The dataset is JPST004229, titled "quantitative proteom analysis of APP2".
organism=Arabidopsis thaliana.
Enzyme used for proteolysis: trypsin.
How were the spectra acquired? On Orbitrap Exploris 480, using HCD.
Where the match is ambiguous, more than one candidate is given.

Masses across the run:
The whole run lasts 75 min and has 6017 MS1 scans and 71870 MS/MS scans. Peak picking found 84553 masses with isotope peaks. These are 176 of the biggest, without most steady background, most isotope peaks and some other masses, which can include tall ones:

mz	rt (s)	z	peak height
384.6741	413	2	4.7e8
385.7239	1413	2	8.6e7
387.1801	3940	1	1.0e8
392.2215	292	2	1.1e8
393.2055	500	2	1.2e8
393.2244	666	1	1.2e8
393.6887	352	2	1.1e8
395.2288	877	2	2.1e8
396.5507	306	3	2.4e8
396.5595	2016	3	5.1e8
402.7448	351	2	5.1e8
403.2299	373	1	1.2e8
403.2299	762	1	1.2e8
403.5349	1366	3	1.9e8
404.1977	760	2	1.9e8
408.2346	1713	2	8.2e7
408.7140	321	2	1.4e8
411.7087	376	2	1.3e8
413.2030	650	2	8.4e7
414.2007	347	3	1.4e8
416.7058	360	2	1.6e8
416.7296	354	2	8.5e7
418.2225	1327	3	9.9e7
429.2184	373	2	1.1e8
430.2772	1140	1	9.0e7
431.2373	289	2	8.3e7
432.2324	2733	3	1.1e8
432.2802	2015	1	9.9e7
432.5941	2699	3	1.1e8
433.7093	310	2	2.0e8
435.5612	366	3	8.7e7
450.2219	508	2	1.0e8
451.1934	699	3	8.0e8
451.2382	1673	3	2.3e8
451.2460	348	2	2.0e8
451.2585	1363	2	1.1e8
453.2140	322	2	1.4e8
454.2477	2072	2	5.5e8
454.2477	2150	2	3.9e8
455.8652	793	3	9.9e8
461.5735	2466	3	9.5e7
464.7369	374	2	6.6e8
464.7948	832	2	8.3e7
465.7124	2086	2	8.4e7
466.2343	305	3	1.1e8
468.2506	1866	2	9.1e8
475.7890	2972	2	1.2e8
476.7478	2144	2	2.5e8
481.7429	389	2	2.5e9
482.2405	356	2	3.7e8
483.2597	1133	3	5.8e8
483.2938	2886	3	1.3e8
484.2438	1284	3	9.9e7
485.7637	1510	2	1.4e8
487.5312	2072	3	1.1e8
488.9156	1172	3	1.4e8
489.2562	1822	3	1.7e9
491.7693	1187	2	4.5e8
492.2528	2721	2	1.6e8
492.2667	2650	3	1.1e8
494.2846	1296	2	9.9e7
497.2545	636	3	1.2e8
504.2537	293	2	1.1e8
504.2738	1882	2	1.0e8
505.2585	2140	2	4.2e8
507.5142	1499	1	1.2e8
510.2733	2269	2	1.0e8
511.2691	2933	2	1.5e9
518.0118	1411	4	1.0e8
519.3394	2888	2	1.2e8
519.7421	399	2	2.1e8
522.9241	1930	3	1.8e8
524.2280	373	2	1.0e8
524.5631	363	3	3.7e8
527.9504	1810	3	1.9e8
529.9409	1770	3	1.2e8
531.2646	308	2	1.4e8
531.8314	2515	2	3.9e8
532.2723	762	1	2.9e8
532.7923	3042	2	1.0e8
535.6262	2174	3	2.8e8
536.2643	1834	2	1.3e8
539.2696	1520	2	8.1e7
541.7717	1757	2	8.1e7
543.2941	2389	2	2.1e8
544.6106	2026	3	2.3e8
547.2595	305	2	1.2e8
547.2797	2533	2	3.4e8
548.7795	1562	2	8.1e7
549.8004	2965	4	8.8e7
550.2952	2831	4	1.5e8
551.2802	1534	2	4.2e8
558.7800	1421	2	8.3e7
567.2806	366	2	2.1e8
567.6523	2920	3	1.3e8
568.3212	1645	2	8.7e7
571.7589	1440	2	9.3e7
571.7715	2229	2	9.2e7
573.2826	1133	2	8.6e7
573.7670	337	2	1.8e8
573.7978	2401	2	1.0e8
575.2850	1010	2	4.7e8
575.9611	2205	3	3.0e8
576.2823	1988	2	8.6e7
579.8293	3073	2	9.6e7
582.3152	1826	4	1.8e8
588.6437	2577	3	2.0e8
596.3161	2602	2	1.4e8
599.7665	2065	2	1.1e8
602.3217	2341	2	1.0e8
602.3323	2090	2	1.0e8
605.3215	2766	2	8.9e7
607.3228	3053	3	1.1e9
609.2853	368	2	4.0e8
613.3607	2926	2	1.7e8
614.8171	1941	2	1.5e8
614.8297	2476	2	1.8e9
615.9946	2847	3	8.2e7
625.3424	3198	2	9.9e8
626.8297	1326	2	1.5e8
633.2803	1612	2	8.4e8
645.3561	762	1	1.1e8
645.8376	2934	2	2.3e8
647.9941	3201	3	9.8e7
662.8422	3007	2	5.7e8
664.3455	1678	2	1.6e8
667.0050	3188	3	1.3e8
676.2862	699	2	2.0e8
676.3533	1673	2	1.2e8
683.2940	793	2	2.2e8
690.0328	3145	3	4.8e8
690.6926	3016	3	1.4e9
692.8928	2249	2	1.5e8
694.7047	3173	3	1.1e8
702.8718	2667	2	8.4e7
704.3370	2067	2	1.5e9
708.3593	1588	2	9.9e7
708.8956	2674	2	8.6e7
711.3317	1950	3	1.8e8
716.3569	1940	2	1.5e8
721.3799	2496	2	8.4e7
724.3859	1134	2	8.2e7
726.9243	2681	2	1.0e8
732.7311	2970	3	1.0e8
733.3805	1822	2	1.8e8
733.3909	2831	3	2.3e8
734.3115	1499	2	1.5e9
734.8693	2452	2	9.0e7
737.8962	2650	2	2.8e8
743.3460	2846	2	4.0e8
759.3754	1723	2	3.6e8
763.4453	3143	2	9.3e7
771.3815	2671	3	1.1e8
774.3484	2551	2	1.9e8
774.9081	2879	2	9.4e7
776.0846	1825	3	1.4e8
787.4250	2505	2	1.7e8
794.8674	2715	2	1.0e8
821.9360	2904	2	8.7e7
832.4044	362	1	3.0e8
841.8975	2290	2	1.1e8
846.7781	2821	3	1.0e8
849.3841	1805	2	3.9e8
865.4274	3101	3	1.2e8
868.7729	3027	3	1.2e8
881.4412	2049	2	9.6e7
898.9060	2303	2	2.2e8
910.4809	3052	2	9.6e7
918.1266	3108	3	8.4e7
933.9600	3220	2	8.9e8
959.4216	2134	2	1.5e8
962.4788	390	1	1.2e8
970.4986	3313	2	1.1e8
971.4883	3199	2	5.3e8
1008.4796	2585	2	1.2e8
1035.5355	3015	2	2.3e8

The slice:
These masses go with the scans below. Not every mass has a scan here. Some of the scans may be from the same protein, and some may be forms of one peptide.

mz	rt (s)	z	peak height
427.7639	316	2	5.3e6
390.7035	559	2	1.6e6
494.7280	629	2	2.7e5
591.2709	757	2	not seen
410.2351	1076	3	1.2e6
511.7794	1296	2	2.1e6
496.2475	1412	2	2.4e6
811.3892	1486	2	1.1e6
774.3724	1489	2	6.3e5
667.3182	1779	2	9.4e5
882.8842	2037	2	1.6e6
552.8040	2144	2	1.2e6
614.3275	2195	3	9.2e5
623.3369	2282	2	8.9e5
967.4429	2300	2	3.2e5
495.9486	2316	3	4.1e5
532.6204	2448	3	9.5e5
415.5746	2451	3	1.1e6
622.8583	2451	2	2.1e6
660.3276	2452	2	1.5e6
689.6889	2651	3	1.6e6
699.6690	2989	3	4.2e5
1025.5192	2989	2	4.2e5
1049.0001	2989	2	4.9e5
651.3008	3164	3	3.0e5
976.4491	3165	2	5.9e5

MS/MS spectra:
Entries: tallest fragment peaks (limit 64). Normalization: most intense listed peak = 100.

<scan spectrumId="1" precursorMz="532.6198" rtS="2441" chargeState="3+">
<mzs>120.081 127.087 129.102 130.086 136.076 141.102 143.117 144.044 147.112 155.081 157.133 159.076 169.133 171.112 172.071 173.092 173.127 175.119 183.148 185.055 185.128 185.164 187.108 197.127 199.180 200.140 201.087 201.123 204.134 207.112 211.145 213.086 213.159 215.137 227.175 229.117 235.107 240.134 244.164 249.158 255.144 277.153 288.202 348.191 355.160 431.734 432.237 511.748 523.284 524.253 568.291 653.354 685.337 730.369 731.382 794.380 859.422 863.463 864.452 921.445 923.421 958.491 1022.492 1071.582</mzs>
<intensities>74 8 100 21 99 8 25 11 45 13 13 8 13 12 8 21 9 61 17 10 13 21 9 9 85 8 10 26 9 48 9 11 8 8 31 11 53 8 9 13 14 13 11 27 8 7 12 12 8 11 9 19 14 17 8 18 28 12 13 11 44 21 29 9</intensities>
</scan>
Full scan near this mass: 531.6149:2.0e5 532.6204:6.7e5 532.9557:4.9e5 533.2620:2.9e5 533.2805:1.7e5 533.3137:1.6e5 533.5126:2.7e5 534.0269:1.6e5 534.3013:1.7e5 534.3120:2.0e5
Fragment ions:
- imm Y, 136.076
- y1, 175.119
- a2, 199.180
- b2, 227.175
- int(LAY), 348.191
- y8++, 511.748
- y9++, 568.291
- y11++, 685.337
- y6, 794.380
- y7-CH4SO, 859.422
- y7, 923.421
- y8-CH4SO, 958.491
- y8, 1022.492
- y9-CH4SO, 1071.582
Candidate: LLAYLVETEM[+15.9949]NKR
Conf.: 0.99
Could also be: none close

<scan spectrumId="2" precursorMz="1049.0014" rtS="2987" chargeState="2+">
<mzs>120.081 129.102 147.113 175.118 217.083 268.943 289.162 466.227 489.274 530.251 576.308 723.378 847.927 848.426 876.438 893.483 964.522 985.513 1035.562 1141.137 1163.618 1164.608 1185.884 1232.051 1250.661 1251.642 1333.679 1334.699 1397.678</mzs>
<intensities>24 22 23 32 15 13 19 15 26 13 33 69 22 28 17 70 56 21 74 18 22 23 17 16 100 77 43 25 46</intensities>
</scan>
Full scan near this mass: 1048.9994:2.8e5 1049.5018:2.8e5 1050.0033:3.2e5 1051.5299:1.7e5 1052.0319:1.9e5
Fragment ions:
- imm F, 120.081
- y1, 175.118
- b2, 217.083
- y2, 289.162
- y4, 489.274
- y5, 576.308
- y6, 723.378
- y16++, 847.927
- y16++ 13C, 848.426
- y17++, 876.438
- y8, 893.483
- y9, 964.522
- y10, 1035.562
- y11, 1163.618
- y12, 1250.661
- y13-CH4SO, 1333.679
- y13, 1397.678
Candidate: SEEGPSLM[+15.9949]SQAAGIFSSINR
Conf.: 0.99
Could also be: none close

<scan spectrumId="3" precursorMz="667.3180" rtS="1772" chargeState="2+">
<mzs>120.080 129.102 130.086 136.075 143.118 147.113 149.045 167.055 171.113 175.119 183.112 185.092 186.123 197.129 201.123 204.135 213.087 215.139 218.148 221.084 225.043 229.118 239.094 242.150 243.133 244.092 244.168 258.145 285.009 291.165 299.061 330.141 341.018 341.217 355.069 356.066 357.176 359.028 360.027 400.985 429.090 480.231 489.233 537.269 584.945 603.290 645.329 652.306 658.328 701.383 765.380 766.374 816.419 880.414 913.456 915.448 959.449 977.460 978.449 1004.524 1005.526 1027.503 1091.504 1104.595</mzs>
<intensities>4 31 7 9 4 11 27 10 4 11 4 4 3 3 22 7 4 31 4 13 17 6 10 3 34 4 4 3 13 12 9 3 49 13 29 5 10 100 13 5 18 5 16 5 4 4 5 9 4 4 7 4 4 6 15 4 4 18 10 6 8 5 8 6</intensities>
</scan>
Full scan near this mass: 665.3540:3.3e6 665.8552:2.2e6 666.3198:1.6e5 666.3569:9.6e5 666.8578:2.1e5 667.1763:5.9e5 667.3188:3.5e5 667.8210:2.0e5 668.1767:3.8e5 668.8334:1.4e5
Fragment ions:
- y1-H2O, 129.102
- y1-NH3, 130.086
- y1, 147.113
- y2-H2O, 186.123
- y2, 204.135
- a2, 215.139
- b2, 243.133
- y3, 291.165
- b3, 357.176
- y9-H2O++, 480.231
- y9++, 489.233
- y5, 537.269
- y7-CH4SO, 701.383
- y7, 765.380
- y8, 880.414
- y9-CH4SO, 913.456
- y9-H2O, 959.449
- y9, 977.460
- y10-CH4SO, 1027.503
- y10, 1091.504
Candidate: LENPDLDM[+15.9949]VSGK
Conf.: 0.99
Could also be: none close

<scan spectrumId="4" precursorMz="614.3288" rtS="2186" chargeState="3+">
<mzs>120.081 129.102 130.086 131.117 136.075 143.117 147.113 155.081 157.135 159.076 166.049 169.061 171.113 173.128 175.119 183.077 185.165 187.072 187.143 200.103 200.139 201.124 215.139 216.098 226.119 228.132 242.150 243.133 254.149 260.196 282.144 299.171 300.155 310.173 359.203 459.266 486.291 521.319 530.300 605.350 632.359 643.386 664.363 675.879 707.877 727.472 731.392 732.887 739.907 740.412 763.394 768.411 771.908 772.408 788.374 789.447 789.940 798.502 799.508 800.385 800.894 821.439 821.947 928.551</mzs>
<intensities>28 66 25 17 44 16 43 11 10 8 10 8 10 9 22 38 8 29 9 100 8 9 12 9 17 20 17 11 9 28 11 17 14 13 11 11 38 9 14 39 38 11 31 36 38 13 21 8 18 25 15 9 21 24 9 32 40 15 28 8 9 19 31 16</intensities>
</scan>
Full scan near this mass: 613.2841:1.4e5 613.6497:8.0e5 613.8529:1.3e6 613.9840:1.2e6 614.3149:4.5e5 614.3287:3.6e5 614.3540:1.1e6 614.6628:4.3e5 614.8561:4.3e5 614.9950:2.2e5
Fragment ions:
- y1, 175.119
- b2-NH3, 183.077
- b2, 200.103
- b3-NH3, 282.144
- b3, 299.171
- y3, 359.203
- y11-CH4SO++, 632.359
- y11++, 664.363
- y12-CH4SO++, 675.879
- y12++, 707.877
- b13-H2O++, 732.887
- y13-CH4SO++, 739.907
- y13-CH4SO++ 13C, 740.412
- y13-NH3++, 763.394
- y13++, 771.908
- y13++ 13C, 772.408
- y14++, 821.439
- y14++ 13C, 821.947
Candidate: AQVQSPLEVM[+15.9949]NIRPSR
Conf.: 0.90
Could also be: none close

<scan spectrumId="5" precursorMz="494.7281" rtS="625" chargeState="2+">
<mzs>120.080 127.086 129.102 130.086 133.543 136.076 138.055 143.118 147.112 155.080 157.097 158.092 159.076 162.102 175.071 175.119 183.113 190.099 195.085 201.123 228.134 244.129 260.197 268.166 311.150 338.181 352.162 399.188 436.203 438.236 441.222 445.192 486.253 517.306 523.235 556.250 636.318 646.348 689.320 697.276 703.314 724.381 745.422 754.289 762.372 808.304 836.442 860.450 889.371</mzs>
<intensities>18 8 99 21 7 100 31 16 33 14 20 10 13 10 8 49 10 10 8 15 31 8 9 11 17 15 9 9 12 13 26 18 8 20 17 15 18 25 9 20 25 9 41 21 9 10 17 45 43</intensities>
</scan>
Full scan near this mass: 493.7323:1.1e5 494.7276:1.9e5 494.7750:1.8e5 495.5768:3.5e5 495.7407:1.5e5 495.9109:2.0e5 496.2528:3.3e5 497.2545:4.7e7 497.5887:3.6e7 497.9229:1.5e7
Fragment ions:
- imm F, 120.080
- a2, 129.102
- b2, 157.097
- y1-NH3, 158.092
- y1, 175.119
- y5++, 352.162
- y3, 441.222
- y7++, 445.192
- y4, 556.250
- y5, 703.314
- y7, 889.371
Candidate: VGEFDHER
Conf.: 0.99
Could also be: none close
Probable co-eluting peptide: KDVEIASAR/2 at m/z 494.78, with b2 244.129, y5 517.306, y6 646.348, y7 745.422, y8 860.450

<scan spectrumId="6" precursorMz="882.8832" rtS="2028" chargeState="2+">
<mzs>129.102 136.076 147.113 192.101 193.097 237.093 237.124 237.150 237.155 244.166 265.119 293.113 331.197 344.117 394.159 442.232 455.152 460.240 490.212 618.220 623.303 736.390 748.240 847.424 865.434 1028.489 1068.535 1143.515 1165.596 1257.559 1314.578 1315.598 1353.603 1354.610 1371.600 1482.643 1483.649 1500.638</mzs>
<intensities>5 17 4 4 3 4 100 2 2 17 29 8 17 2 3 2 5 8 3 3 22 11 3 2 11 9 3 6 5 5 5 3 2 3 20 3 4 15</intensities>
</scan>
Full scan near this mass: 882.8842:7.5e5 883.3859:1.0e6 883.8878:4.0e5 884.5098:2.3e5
Fragment ions:
- y1-H2O, 129.102
- imm Y, 136.076
- y1, 147.113
- a2, 237.124
- y2, 244.166
- b2, 265.119
- int(YE), 293.113
- y3, 331.197
- int(GGND), 344.117
- b3, 394.159
- y4-H2O, 442.232
- y4, 460.240
- y5, 623.303
- y6, 736.390
- y7-H2O, 847.424
- y7, 865.434
- y8, 1028.489
- y9, 1143.515
- y10, 1257.559
- y11, 1314.578
- y12-H2O, 1353.603
- y12-H2O 13C, 1354.610
- y12, 1371.600
- y13-H2O, 1482.643
- y13-H2O 13C, 1483.649
- y13, 1500.638
Candidate: TYEGGNDYEIYESPK
Conf.: 0.99
Could also be: none close

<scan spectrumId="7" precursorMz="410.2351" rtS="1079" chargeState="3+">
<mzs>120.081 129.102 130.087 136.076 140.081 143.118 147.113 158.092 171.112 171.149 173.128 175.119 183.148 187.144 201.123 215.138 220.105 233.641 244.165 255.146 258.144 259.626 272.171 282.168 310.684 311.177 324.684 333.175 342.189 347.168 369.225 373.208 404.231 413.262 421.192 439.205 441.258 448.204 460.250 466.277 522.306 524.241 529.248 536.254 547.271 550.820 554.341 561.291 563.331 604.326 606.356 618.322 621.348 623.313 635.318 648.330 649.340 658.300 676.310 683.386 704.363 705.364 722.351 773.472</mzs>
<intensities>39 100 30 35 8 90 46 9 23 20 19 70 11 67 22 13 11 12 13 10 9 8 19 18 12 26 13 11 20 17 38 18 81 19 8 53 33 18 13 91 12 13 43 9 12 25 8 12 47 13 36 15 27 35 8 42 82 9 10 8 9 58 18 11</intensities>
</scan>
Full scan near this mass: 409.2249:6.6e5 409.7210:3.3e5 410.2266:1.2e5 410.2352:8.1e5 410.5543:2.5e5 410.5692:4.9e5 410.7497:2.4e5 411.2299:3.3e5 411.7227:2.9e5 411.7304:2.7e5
Fragment ions:
- a2, 158.092
- y1, 175.119
- b5-NH3++, 220.105
- y4++, 233.641
- y2-NH3, 255.146
- y2, 272.171
- y5++, 282.168
- b7-H2O++, 324.684
- y3, 369.225
- b8-H2O++, 373.208
- precursor-H2O+++, 404.231
- b5-NH3, 439.205
- y4, 466.277
- y10++, 522.306
- b6-NH3, 536.254
- y11++, 550.820
- y5, 563.331
- b7-NH3, 649.340
- y7, 773.472
Candidate: QGGGRPLPPPPR
Conf.: 0.99
Could also be: none close

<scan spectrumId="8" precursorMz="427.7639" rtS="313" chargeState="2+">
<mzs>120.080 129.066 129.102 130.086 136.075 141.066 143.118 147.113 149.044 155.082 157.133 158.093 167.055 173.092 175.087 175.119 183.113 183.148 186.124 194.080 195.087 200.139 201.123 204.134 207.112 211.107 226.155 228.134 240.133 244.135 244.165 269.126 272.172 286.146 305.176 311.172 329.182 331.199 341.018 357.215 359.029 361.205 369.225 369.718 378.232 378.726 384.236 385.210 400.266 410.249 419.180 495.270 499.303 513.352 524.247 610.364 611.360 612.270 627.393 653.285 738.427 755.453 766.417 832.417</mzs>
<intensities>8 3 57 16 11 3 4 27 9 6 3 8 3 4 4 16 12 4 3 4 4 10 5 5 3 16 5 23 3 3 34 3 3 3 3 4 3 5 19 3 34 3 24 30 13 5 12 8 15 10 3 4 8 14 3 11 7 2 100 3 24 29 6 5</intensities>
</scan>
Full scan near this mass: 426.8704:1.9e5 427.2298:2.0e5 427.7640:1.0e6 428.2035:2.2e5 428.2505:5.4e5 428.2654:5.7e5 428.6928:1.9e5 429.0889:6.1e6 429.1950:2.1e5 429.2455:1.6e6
Fragment ions:
- y1-H2O, 129.102
- y1-NH3, 130.086
- y1, 147.113
- a2, 200.139
- b2-NH3, 211.107
- y2-H2O, 226.155
- b2, 228.134
- y2, 244.165
- y6-NH3++, 369.718
- y6++, 378.232
- int(NIR), 384.236
- y3, 400.266
- y4, 513.352
- y5-NH3, 610.364
- b5, 611.360
- y5, 627.393
- y6-NH3, 738.427
- y6, 755.453
Candidate: VQNIRPK
Conf.: 0.99
Could also be: none close

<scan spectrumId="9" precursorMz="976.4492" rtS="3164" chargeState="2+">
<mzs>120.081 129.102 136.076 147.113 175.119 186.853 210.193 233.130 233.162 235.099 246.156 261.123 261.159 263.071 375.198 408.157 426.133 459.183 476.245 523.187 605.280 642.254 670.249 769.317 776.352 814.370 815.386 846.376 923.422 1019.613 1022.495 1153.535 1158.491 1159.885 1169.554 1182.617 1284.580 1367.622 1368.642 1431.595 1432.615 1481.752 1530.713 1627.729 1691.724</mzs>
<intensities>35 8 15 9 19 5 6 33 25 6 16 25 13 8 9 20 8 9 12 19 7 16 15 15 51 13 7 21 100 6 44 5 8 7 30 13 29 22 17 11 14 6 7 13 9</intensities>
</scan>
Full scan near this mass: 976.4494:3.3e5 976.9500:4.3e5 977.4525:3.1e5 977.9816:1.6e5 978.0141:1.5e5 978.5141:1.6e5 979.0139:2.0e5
Fragment ions:
- imm F, 120.081
- imm Y, 136.076
- y1, 175.119
- int(PY-CO), 233.130
- a2, 233.162
- y2, 246.156
- int(PY), 261.123
- b2, 261.159
- int(M[+15.9949]D), 263.071
- y3, 375.198
- int(PYM[+15.9949]), 408.157
- int(YM[+15.9949]D), 426.133
- y4, 476.245
- int(PYM[+15.9949]D), 523.187
- int(PYM[+15.9949]DF), 670.249
- int(PYM[+15.9949]DFV), 769.317
- y7, 776.352
- y14-CH4SO++, 814.370
- y14++, 846.376
- y8, 923.422
- y9, 1022.495
- y10, 1169.554
- y11, 1284.580
- y12-CH4SO, 1367.622
- y14-CH4SO, 1627.729
- y14, 1691.724
Candidate: FLPYM[+15.9949]DFVFGNETEAR
Conf.: 0.99
Could also be: none close

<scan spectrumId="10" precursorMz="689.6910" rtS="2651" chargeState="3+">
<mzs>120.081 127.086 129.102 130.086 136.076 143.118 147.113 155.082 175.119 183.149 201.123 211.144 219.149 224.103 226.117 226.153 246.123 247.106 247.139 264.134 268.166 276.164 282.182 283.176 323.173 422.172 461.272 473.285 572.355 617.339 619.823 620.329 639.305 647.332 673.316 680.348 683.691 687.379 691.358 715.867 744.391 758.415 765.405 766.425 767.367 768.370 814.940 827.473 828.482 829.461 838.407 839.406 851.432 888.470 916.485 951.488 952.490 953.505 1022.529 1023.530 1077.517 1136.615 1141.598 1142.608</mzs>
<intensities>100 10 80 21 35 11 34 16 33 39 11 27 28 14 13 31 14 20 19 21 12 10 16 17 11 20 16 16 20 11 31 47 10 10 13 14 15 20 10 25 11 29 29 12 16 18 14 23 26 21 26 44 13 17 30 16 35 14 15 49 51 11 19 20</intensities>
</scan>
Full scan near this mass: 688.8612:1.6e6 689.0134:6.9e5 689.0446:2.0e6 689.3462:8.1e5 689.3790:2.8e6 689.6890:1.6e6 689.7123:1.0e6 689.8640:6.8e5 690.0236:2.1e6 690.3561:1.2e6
Fragment ions:
- imm F, 120.081
- y1-H2O, 129.102
- y1-NH3, 130.086
- imm Y, 136.076
- y1, 147.113
- int(AGP), 226.117
- a2, 264.134
- int(GPK), 283.176
- b3-NH3, 422.172
- y6, 647.332
- y13++, 680.348
- precursor-H2O+++, 683.691
- b6-NH3, 691.358
- y14++, 715.867
- b7, 765.405
- y16++, 814.940
- y8, 851.432
- y17++, 888.470
- y10, 1077.517
Candidate: QYFVVAGPKPEGFGQDSLK
Conf.: 0.99
Could also be: none close
Probable co-eluting peptide: GKGPIIFNPPQSAADVAQVR/3 at m/z 689.04, with y1 175.119, y4 473.285, y5 572.355, y6 687.379, y7 758.415, b8 827.473, y9 916.485, y11 1141.598

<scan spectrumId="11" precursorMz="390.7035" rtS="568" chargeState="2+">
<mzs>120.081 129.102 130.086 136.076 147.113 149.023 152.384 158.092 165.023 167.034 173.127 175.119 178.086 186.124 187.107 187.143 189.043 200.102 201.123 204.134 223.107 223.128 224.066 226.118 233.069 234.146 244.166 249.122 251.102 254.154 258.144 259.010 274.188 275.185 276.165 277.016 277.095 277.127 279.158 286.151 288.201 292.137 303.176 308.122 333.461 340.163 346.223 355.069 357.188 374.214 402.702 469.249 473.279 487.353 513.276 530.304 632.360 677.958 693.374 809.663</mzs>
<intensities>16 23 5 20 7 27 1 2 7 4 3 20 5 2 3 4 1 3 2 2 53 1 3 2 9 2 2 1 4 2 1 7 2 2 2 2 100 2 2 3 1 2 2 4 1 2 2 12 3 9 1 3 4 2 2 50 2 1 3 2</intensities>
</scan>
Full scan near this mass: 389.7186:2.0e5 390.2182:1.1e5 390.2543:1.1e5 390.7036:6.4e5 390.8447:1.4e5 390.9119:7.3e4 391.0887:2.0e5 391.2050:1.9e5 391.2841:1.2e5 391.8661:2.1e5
Fragment ions:
- imm Y, 136.076
- y1-NH3, 158.092
- y1, 175.119
- a2, 223.107
- b2, 251.102
- y2-NH3, 286.151
- y2, 303.176
- b3, 308.122
- y3-NH3, 357.188
- y3, 374.214
- y4, 473.279
- y5-NH3, 513.276
- y5, 530.304
- y6, 693.374
Candidate: SYGVAQR
Conf.: 0.99
Could also be: none close

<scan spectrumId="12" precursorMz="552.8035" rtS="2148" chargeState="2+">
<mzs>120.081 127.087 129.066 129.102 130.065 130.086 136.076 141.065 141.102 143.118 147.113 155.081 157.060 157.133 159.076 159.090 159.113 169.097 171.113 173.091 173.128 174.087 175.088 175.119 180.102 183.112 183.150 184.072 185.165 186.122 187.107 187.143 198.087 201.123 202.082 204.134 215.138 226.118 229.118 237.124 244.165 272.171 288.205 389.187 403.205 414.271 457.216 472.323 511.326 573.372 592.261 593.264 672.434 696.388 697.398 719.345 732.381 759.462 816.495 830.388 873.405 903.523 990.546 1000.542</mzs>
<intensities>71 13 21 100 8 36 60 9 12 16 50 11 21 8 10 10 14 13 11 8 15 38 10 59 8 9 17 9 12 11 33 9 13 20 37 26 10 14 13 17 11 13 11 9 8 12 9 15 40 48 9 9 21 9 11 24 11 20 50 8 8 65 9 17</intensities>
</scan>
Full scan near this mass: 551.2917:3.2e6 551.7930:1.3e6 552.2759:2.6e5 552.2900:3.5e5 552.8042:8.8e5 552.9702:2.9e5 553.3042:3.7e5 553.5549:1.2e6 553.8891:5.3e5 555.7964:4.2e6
Fragment ions:
- a2, 174.087
- y1, 175.119
- b2-H2O, 184.072
- b2, 202.082
- y2, 288.205
- y4, 472.323
- y5, 573.372
- y6, 672.434
- y7, 759.462
- y8, 816.495
- y9, 903.523
- y10, 990.546
Candidate: NSSGSVTALLR
Conf.: 0.99
Could also be: none close

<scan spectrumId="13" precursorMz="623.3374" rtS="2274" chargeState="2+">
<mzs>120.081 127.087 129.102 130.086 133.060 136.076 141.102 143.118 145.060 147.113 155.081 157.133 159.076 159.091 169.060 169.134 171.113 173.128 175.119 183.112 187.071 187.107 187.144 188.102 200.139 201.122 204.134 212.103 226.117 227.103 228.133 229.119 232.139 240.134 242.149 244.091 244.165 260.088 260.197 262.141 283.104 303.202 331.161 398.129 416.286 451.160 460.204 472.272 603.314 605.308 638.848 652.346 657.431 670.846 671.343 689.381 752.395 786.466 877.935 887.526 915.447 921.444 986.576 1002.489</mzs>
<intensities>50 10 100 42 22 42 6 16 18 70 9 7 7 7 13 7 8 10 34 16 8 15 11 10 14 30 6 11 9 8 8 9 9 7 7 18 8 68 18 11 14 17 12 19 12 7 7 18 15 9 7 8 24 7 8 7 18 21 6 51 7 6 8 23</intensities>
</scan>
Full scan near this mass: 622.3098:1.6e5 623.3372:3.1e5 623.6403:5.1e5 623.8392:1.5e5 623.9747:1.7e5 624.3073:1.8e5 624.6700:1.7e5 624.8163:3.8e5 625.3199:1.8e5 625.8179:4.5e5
Fragment ions:
- y1-H2O, 129.102
- y1-NH3, 130.086
- b2, 145.060
- y1, 147.113
- b3, 260.088
- y3, 303.202
- y4, 416.286
- b5, 460.204
- y6, 657.431
- y7, 786.466
- y8, 887.526
- y9, 986.576
Candidate: SGDVTELQIGVK
Conf.: 0.99
Could also be: none close

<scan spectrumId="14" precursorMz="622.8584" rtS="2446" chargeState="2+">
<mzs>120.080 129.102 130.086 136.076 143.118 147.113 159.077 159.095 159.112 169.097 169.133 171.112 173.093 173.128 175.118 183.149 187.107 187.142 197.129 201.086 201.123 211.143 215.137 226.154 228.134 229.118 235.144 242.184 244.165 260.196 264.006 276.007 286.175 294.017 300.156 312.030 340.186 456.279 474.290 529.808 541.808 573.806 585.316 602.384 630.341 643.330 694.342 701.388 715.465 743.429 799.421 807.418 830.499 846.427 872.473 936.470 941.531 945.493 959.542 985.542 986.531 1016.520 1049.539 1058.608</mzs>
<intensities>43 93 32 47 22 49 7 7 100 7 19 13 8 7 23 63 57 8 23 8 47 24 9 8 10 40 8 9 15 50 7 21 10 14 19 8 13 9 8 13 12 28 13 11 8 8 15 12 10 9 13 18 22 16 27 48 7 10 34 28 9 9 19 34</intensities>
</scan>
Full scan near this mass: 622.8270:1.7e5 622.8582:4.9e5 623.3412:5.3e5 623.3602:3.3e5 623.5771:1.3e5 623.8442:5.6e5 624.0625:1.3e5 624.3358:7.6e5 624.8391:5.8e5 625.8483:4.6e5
Fragment ions:
- y1-H2O, 129.102
- y1-NH3, 130.086
- y1, 147.113
- a2, 159.112
- b2-H2O, 169.097
- b2, 187.107
- y2-H2O, 242.184
- y2, 260.196
- b3, 286.175
- y4-H2O, 456.279
- y4, 474.290
- y9++, 529.808
- y5, 602.384
- b6, 643.330
- y6, 715.465
- y7, 830.499
- y8-H2O, 941.531
- y8, 959.542
- y9, 1058.608
Candidate: SVVEDLKVDLK
Conf.: 0.99
Could also be: none close

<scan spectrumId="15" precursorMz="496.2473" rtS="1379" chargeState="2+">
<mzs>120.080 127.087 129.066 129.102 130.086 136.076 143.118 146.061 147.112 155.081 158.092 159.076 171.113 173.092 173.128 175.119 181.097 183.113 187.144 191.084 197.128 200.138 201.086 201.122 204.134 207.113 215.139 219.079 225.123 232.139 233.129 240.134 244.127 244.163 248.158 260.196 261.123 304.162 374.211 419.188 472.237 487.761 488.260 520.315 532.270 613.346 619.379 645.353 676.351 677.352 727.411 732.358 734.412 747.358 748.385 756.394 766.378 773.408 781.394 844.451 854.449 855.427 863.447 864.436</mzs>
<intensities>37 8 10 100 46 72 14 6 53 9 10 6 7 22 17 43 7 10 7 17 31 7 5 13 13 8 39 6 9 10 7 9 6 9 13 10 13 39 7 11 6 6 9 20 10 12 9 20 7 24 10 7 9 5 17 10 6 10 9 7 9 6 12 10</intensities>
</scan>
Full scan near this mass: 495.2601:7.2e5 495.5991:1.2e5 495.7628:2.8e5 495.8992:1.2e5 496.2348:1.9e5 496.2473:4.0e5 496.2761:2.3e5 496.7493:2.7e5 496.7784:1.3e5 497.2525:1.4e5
Fragment ions:
- b2-CH4SO, 155.081
- y1-NH3, 158.092
- y1, 175.119
- a2, 191.084
- b2, 219.079
- y2, 304.162
- y3, 419.188
- y4, 532.270
- y5, 645.353
- y6-NH3, 756.394
- y6, 773.408
- y7, 844.451
Candidate: M[+15.9949]AQLLDER
Conf.: 0.99
Could also be: none close
Probable co-eluting peptide: KEDVPYIK/2 at m/z 496.28, with y1 147.112, y2 260.196, b4 472.237, y4 520.315, y5 619.379, b6 732.358, y7 863.447

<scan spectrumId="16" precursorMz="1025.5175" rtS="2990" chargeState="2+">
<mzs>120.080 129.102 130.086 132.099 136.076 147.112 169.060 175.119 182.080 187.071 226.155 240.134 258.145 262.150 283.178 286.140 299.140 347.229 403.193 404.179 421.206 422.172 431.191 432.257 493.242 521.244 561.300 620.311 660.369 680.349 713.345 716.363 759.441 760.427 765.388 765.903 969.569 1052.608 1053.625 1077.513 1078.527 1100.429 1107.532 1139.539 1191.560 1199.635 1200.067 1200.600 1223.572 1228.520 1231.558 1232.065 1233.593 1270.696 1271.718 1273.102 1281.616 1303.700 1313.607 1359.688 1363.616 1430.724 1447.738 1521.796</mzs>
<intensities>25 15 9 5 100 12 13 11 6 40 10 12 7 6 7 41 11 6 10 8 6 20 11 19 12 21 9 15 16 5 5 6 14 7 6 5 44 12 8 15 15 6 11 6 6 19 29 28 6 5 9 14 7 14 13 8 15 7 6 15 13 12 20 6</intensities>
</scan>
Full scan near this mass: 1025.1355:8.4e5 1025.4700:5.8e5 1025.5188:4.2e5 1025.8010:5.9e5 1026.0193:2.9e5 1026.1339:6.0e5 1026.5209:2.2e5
Relative to scan 10, this peptide measures about 17.03 Da lighter. The peaks in common include that scan's y1, y10 and y13++.
Fragment ions:
- imm F, 120.080
- y1-H2O, 129.102
- y1-NH3, 130.086
- imm Y, 136.076
- y1, 147.112
- int(GPK), 283.178
- y3, 347.229
- b3, 422.172
- int(PEGF), 431.191
- a4, 493.242
- b4, 521.244
- b5, 620.311
- y13++, 680.349
- y15++, 765.388
- y10, 1077.513
- y13, 1359.688
- y14, 1430.724
Candidate: [-17.0265]-QYFVVAGPKPEGFGQDSLK
Conf.: 0.90
Could also be: none close

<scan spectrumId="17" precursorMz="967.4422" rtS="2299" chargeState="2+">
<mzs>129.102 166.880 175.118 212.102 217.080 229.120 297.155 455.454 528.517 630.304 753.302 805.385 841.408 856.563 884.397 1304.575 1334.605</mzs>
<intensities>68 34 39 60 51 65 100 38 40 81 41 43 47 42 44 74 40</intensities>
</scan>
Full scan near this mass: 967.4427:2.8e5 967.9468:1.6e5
Fragment ions:
- y2-H2O, 217.080
- int(PAQ), 297.155
- b7, 630.304
- y8, 841.408
- b13, 1304.575
Candidate: VSGLESGGYENPNPAQVES
Conf.: 0.60
Could also be: none close

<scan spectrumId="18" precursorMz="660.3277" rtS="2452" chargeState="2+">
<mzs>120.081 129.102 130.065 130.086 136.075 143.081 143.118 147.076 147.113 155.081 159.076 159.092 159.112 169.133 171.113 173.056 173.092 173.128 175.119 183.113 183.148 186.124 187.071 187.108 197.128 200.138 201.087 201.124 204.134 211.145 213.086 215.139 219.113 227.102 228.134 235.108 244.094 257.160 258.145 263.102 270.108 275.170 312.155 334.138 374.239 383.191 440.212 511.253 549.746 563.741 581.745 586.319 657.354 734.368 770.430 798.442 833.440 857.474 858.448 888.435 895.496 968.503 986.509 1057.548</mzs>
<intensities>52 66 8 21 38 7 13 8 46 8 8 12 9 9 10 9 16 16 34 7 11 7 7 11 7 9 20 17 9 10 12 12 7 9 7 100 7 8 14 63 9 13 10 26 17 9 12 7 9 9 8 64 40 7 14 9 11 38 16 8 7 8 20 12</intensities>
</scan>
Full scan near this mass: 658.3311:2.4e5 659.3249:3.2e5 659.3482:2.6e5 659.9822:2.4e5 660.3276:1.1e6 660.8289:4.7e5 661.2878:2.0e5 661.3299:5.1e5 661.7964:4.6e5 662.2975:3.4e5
Fragment ions:
- imm F, 120.081
- y1-H2O, 129.102
- y1-NH3, 130.086
- y1, 147.113
- int(AE-CO), 173.092
- int(SL-CO), 173.128
- int(SL-H2O), 183.113
- int(VQ-CO), 200.138
- int(AE), 201.087
- int(SL), 201.124
- int(PD), 213.086
- int(FA), 219.113
- int(VQ), 228.134
- a2, 235.108
- y2-H2O, 257.160
- y2-NH3, 258.145
- b2, 263.102
- y2, 275.170
- int(PDV), 312.155
- b3, 334.138
- y3, 374.239
- int(APDV), 383.191
- int(PDVQ), 440.212
- y5, 586.319
- y6, 657.354
- y7, 770.430
- y8, 857.474
- y9-H2O, 968.503
- y9, 986.509
- y10, 1057.548
Candidate: DFAESLAPDVQK
Conf.: 0.99
Could also be: none close

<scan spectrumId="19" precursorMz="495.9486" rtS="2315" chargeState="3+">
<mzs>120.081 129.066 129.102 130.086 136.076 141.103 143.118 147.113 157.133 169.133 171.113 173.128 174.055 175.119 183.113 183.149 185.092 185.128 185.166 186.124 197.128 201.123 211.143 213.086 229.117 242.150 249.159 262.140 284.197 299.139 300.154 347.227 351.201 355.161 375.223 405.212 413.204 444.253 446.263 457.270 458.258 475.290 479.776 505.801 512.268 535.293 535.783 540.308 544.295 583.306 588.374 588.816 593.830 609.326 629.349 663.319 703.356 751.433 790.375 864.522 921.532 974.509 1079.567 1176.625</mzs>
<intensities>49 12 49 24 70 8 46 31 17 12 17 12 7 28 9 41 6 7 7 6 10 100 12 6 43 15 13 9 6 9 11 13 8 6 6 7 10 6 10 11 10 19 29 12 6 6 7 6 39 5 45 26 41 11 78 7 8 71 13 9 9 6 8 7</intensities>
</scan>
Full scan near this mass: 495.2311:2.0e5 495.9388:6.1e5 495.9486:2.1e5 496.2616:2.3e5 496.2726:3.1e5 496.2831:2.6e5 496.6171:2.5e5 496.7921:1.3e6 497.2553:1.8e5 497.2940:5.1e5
Fragment ions:
- y1-H2O, 129.102
- y1-NH3, 130.086
- imm Y, 136.076
- y1, 147.113
- a2, 169.133
- b2, 197.128
- y2, 262.140
- y3, 375.223
- y4, 446.263
- y10++, 588.816
- y5, 609.326
- y9, 1079.567
- y10, 1176.625
Candidate: VPIPDKNIYAIDK
Conf.: 0.99
Could also be: none close

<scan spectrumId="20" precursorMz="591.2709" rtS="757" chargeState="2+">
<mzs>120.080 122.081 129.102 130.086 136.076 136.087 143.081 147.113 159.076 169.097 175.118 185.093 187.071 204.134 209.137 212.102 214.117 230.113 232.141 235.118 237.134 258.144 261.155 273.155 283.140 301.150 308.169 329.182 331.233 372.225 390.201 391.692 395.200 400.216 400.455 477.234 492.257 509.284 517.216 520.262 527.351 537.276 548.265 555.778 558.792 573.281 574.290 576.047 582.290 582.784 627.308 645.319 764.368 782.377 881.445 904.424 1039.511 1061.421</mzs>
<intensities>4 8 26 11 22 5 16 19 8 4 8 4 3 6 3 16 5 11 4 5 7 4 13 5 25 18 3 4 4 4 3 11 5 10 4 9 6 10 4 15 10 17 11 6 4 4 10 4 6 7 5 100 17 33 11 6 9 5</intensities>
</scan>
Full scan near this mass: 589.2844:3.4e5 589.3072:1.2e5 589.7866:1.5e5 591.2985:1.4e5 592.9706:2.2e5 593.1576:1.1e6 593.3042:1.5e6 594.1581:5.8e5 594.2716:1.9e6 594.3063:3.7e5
Fragment ions:
- y1-H2O, 129.102
- y1-NH3, 130.086
- b2, 143.081
- y1, 147.113
- b3-H2O, 212.102
- b3, 230.113
- b4, 329.182
- a5, 372.225
- b5, 400.216
Candidate: AASVAEEETM[+15.9949]K
Conf.: 0.90
Could also be: none close

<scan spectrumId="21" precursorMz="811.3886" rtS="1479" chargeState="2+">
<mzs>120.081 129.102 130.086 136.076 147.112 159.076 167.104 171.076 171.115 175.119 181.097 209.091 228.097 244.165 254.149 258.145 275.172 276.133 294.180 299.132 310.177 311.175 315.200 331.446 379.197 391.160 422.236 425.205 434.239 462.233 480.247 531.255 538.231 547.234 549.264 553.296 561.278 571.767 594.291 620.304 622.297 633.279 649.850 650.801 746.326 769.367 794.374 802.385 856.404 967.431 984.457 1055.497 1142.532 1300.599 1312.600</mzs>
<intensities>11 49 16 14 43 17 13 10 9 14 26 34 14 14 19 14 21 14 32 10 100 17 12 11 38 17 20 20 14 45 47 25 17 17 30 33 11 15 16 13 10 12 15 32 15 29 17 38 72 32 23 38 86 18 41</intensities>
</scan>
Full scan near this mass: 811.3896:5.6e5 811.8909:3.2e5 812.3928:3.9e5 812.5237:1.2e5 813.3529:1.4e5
Fragment ions:
- y1-H2O, 129.102
- y1-NH3, 130.086
- imm Y, 136.076
- y1, 147.112
- int(GT), 159.076
- a2, 181.097
- b2, 209.091
- a3, 294.180
- y2, 310.177
- b4, 379.197
- y3, 425.205
- b5-H2O, 462.233
- b5, 480.247
- b6-H2O, 549.264
- y4, 553.296
- y10++, 571.767
- b7-H2O, 620.304
- y11++, 622.297
- y12++, 650.801
- y6, 769.367
- precursor-H2O++, 802.385
- y7, 856.404
- y8-NH3, 967.431
- y8, 984.457
- y9, 1055.497
- y10, 1142.532
- y12, 1300.599
- b13, 1312.600
Candidate: [-17.0265]-QPIGTSAQSTDKDYK
Conf.: 0.99
Could also be: none close

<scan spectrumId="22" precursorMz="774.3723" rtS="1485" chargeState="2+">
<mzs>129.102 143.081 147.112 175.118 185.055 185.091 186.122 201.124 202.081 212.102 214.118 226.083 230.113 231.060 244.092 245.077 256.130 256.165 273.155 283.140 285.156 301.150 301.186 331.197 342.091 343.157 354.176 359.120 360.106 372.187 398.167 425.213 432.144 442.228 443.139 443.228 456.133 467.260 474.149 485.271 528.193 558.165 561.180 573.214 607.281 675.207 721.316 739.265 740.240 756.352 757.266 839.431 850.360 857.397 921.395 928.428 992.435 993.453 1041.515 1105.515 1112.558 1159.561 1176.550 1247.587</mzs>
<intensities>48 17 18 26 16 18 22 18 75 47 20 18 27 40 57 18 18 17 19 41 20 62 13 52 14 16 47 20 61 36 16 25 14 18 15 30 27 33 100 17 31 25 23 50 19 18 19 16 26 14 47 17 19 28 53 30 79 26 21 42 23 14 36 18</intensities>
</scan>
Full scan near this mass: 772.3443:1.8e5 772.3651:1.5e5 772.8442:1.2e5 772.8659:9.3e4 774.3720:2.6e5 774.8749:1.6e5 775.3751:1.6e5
Fragment ions:
- y1-H2O, 129.102
- b2, 143.081
- y1, 147.112
- b3-H2O, 212.102
- int(AAA), 214.118
- b3, 230.113
- int(AAL), 256.165
- a4, 273.155
- b4-H2O, 283.140
- b4, 301.150
- y3, 331.197
- b5-H2O, 354.176
- b5, 372.187
- b6-H2O, 425.213
- y4-H2O, 442.228
- b6, 443.228
- y5, 607.281
- y6, 721.316
- y7, 850.360
- y8-CH4SO, 857.397
- y8, 921.395
- y9, 992.435
- y10-CH4SO, 1041.515
- y10, 1105.515
- y11-CH4SO, 1112.558
- y11, 1176.550
- y12, 1247.587
Candidate: AASAAALAAENM[+15.9949]EPSK
Conf.: 0.99
Could also be: none close

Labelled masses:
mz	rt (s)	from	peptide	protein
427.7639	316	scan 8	VQNIRPK	PMM
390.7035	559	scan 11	SYGVAQR	RACK1B (or a close relative)
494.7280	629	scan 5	VGEFDHER	KTI4
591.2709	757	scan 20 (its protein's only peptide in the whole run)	AASVAEEETM[+15.9949]K	GEBP (rests on one peptide)
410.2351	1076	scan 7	QGGGRPLPPPPR	At2g45640
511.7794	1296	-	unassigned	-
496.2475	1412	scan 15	M[+15.9949]AQLLDER	ALPHA-ADR (or a close relative)
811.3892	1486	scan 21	[-17.0265]-QPIGTSAQSTDKDYK	PIP1.4
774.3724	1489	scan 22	AASAAALAAENM[+15.9949]EPSK	KPHMT1
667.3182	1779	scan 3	LENPDLDM[+15.9949]VSGK	CCD1
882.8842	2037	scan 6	TYEGGNDYEIYESPK	PMM
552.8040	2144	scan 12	NSSGSVTALLR	PAB
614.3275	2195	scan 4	AQVQSPLEVM[+15.9949]NIRPSR	ALPHA-ADR (or a close relative)
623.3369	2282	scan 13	SGDVTELQIGVK	FKBP15-1
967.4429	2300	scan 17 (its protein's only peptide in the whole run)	VSGLESGGYENPNPAQVES (uncertain)	MLP3.2, if the peptide is right (rests on one peptide)
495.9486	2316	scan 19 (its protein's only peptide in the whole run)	VPIPDKNIYAIDK	PGL5 (rests on one peptide)
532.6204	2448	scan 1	LLAYLVETEM[+15.9949]NKR	PFP-ALPHA1 (or a close relative)
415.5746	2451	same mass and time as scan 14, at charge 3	SVVEDLKVDLK	RACK1B (or a close relative)
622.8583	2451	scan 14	SVVEDLKVDLK	RACK1B (or a close relative)
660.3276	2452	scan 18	DFAESLAPDVQK	ALPHA-ADR (or a close relative)
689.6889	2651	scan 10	QYFVVAGPKPEGFGQDSLK	KTI4
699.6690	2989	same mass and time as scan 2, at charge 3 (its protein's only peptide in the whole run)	SEEGPSLM[+15.9949]SQAAGIFSSINR	DUF1995 domain protein, putative (DUF1995) (Q94K68) (rests on one peptide)
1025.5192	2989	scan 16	[-17.0265]-QYFVVAGPKPEGFGQDSLK	KTI4
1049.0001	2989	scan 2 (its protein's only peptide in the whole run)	SEEGPSLM[+15.9949]SQAAGIFSSINR	DUF1995 domain protein, putative (DUF1995) (Q94K68) (rests on one peptide)
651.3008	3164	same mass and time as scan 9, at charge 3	FLPYM[+15.9949]DFVFGNETEAR	adenosine kinase (A0A7G2F5E9)
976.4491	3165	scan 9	FLPYM[+15.9949]DFVFGNETEAR	adenosine kinase (A0A7G2F5E9)

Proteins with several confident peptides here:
- Scans 4, 15 and 18: 3 peptides of AP-2 complex subunit alpha-1 (ALPHA-ADR, Q8LPL6). These scans cover residues 136-147, 186-193 and 812-827 of its 1012 residues. Each could also come from a close relative.
- Scans 5, 10 and 16: 2 peptides of Kunitz trypsin inhibitor 4 (KTI4, Q8RXD5). These scans cover residues 120-127 and 129-147 of its 215 residues.
- Scans 6 and 8: 2 peptides of Phosphomannomutase (PMM, O80840). These scans cover residues 151-157 and 210-224 of its 246 residues.
- Scans 11 and 14: 2 peptides of Small ribosomal subunit protein RACK1y (RACK1B, Q9C4Z6). These scans cover residues 51-57 and 266-276 of its 326 residues. Each could also come from a close relative.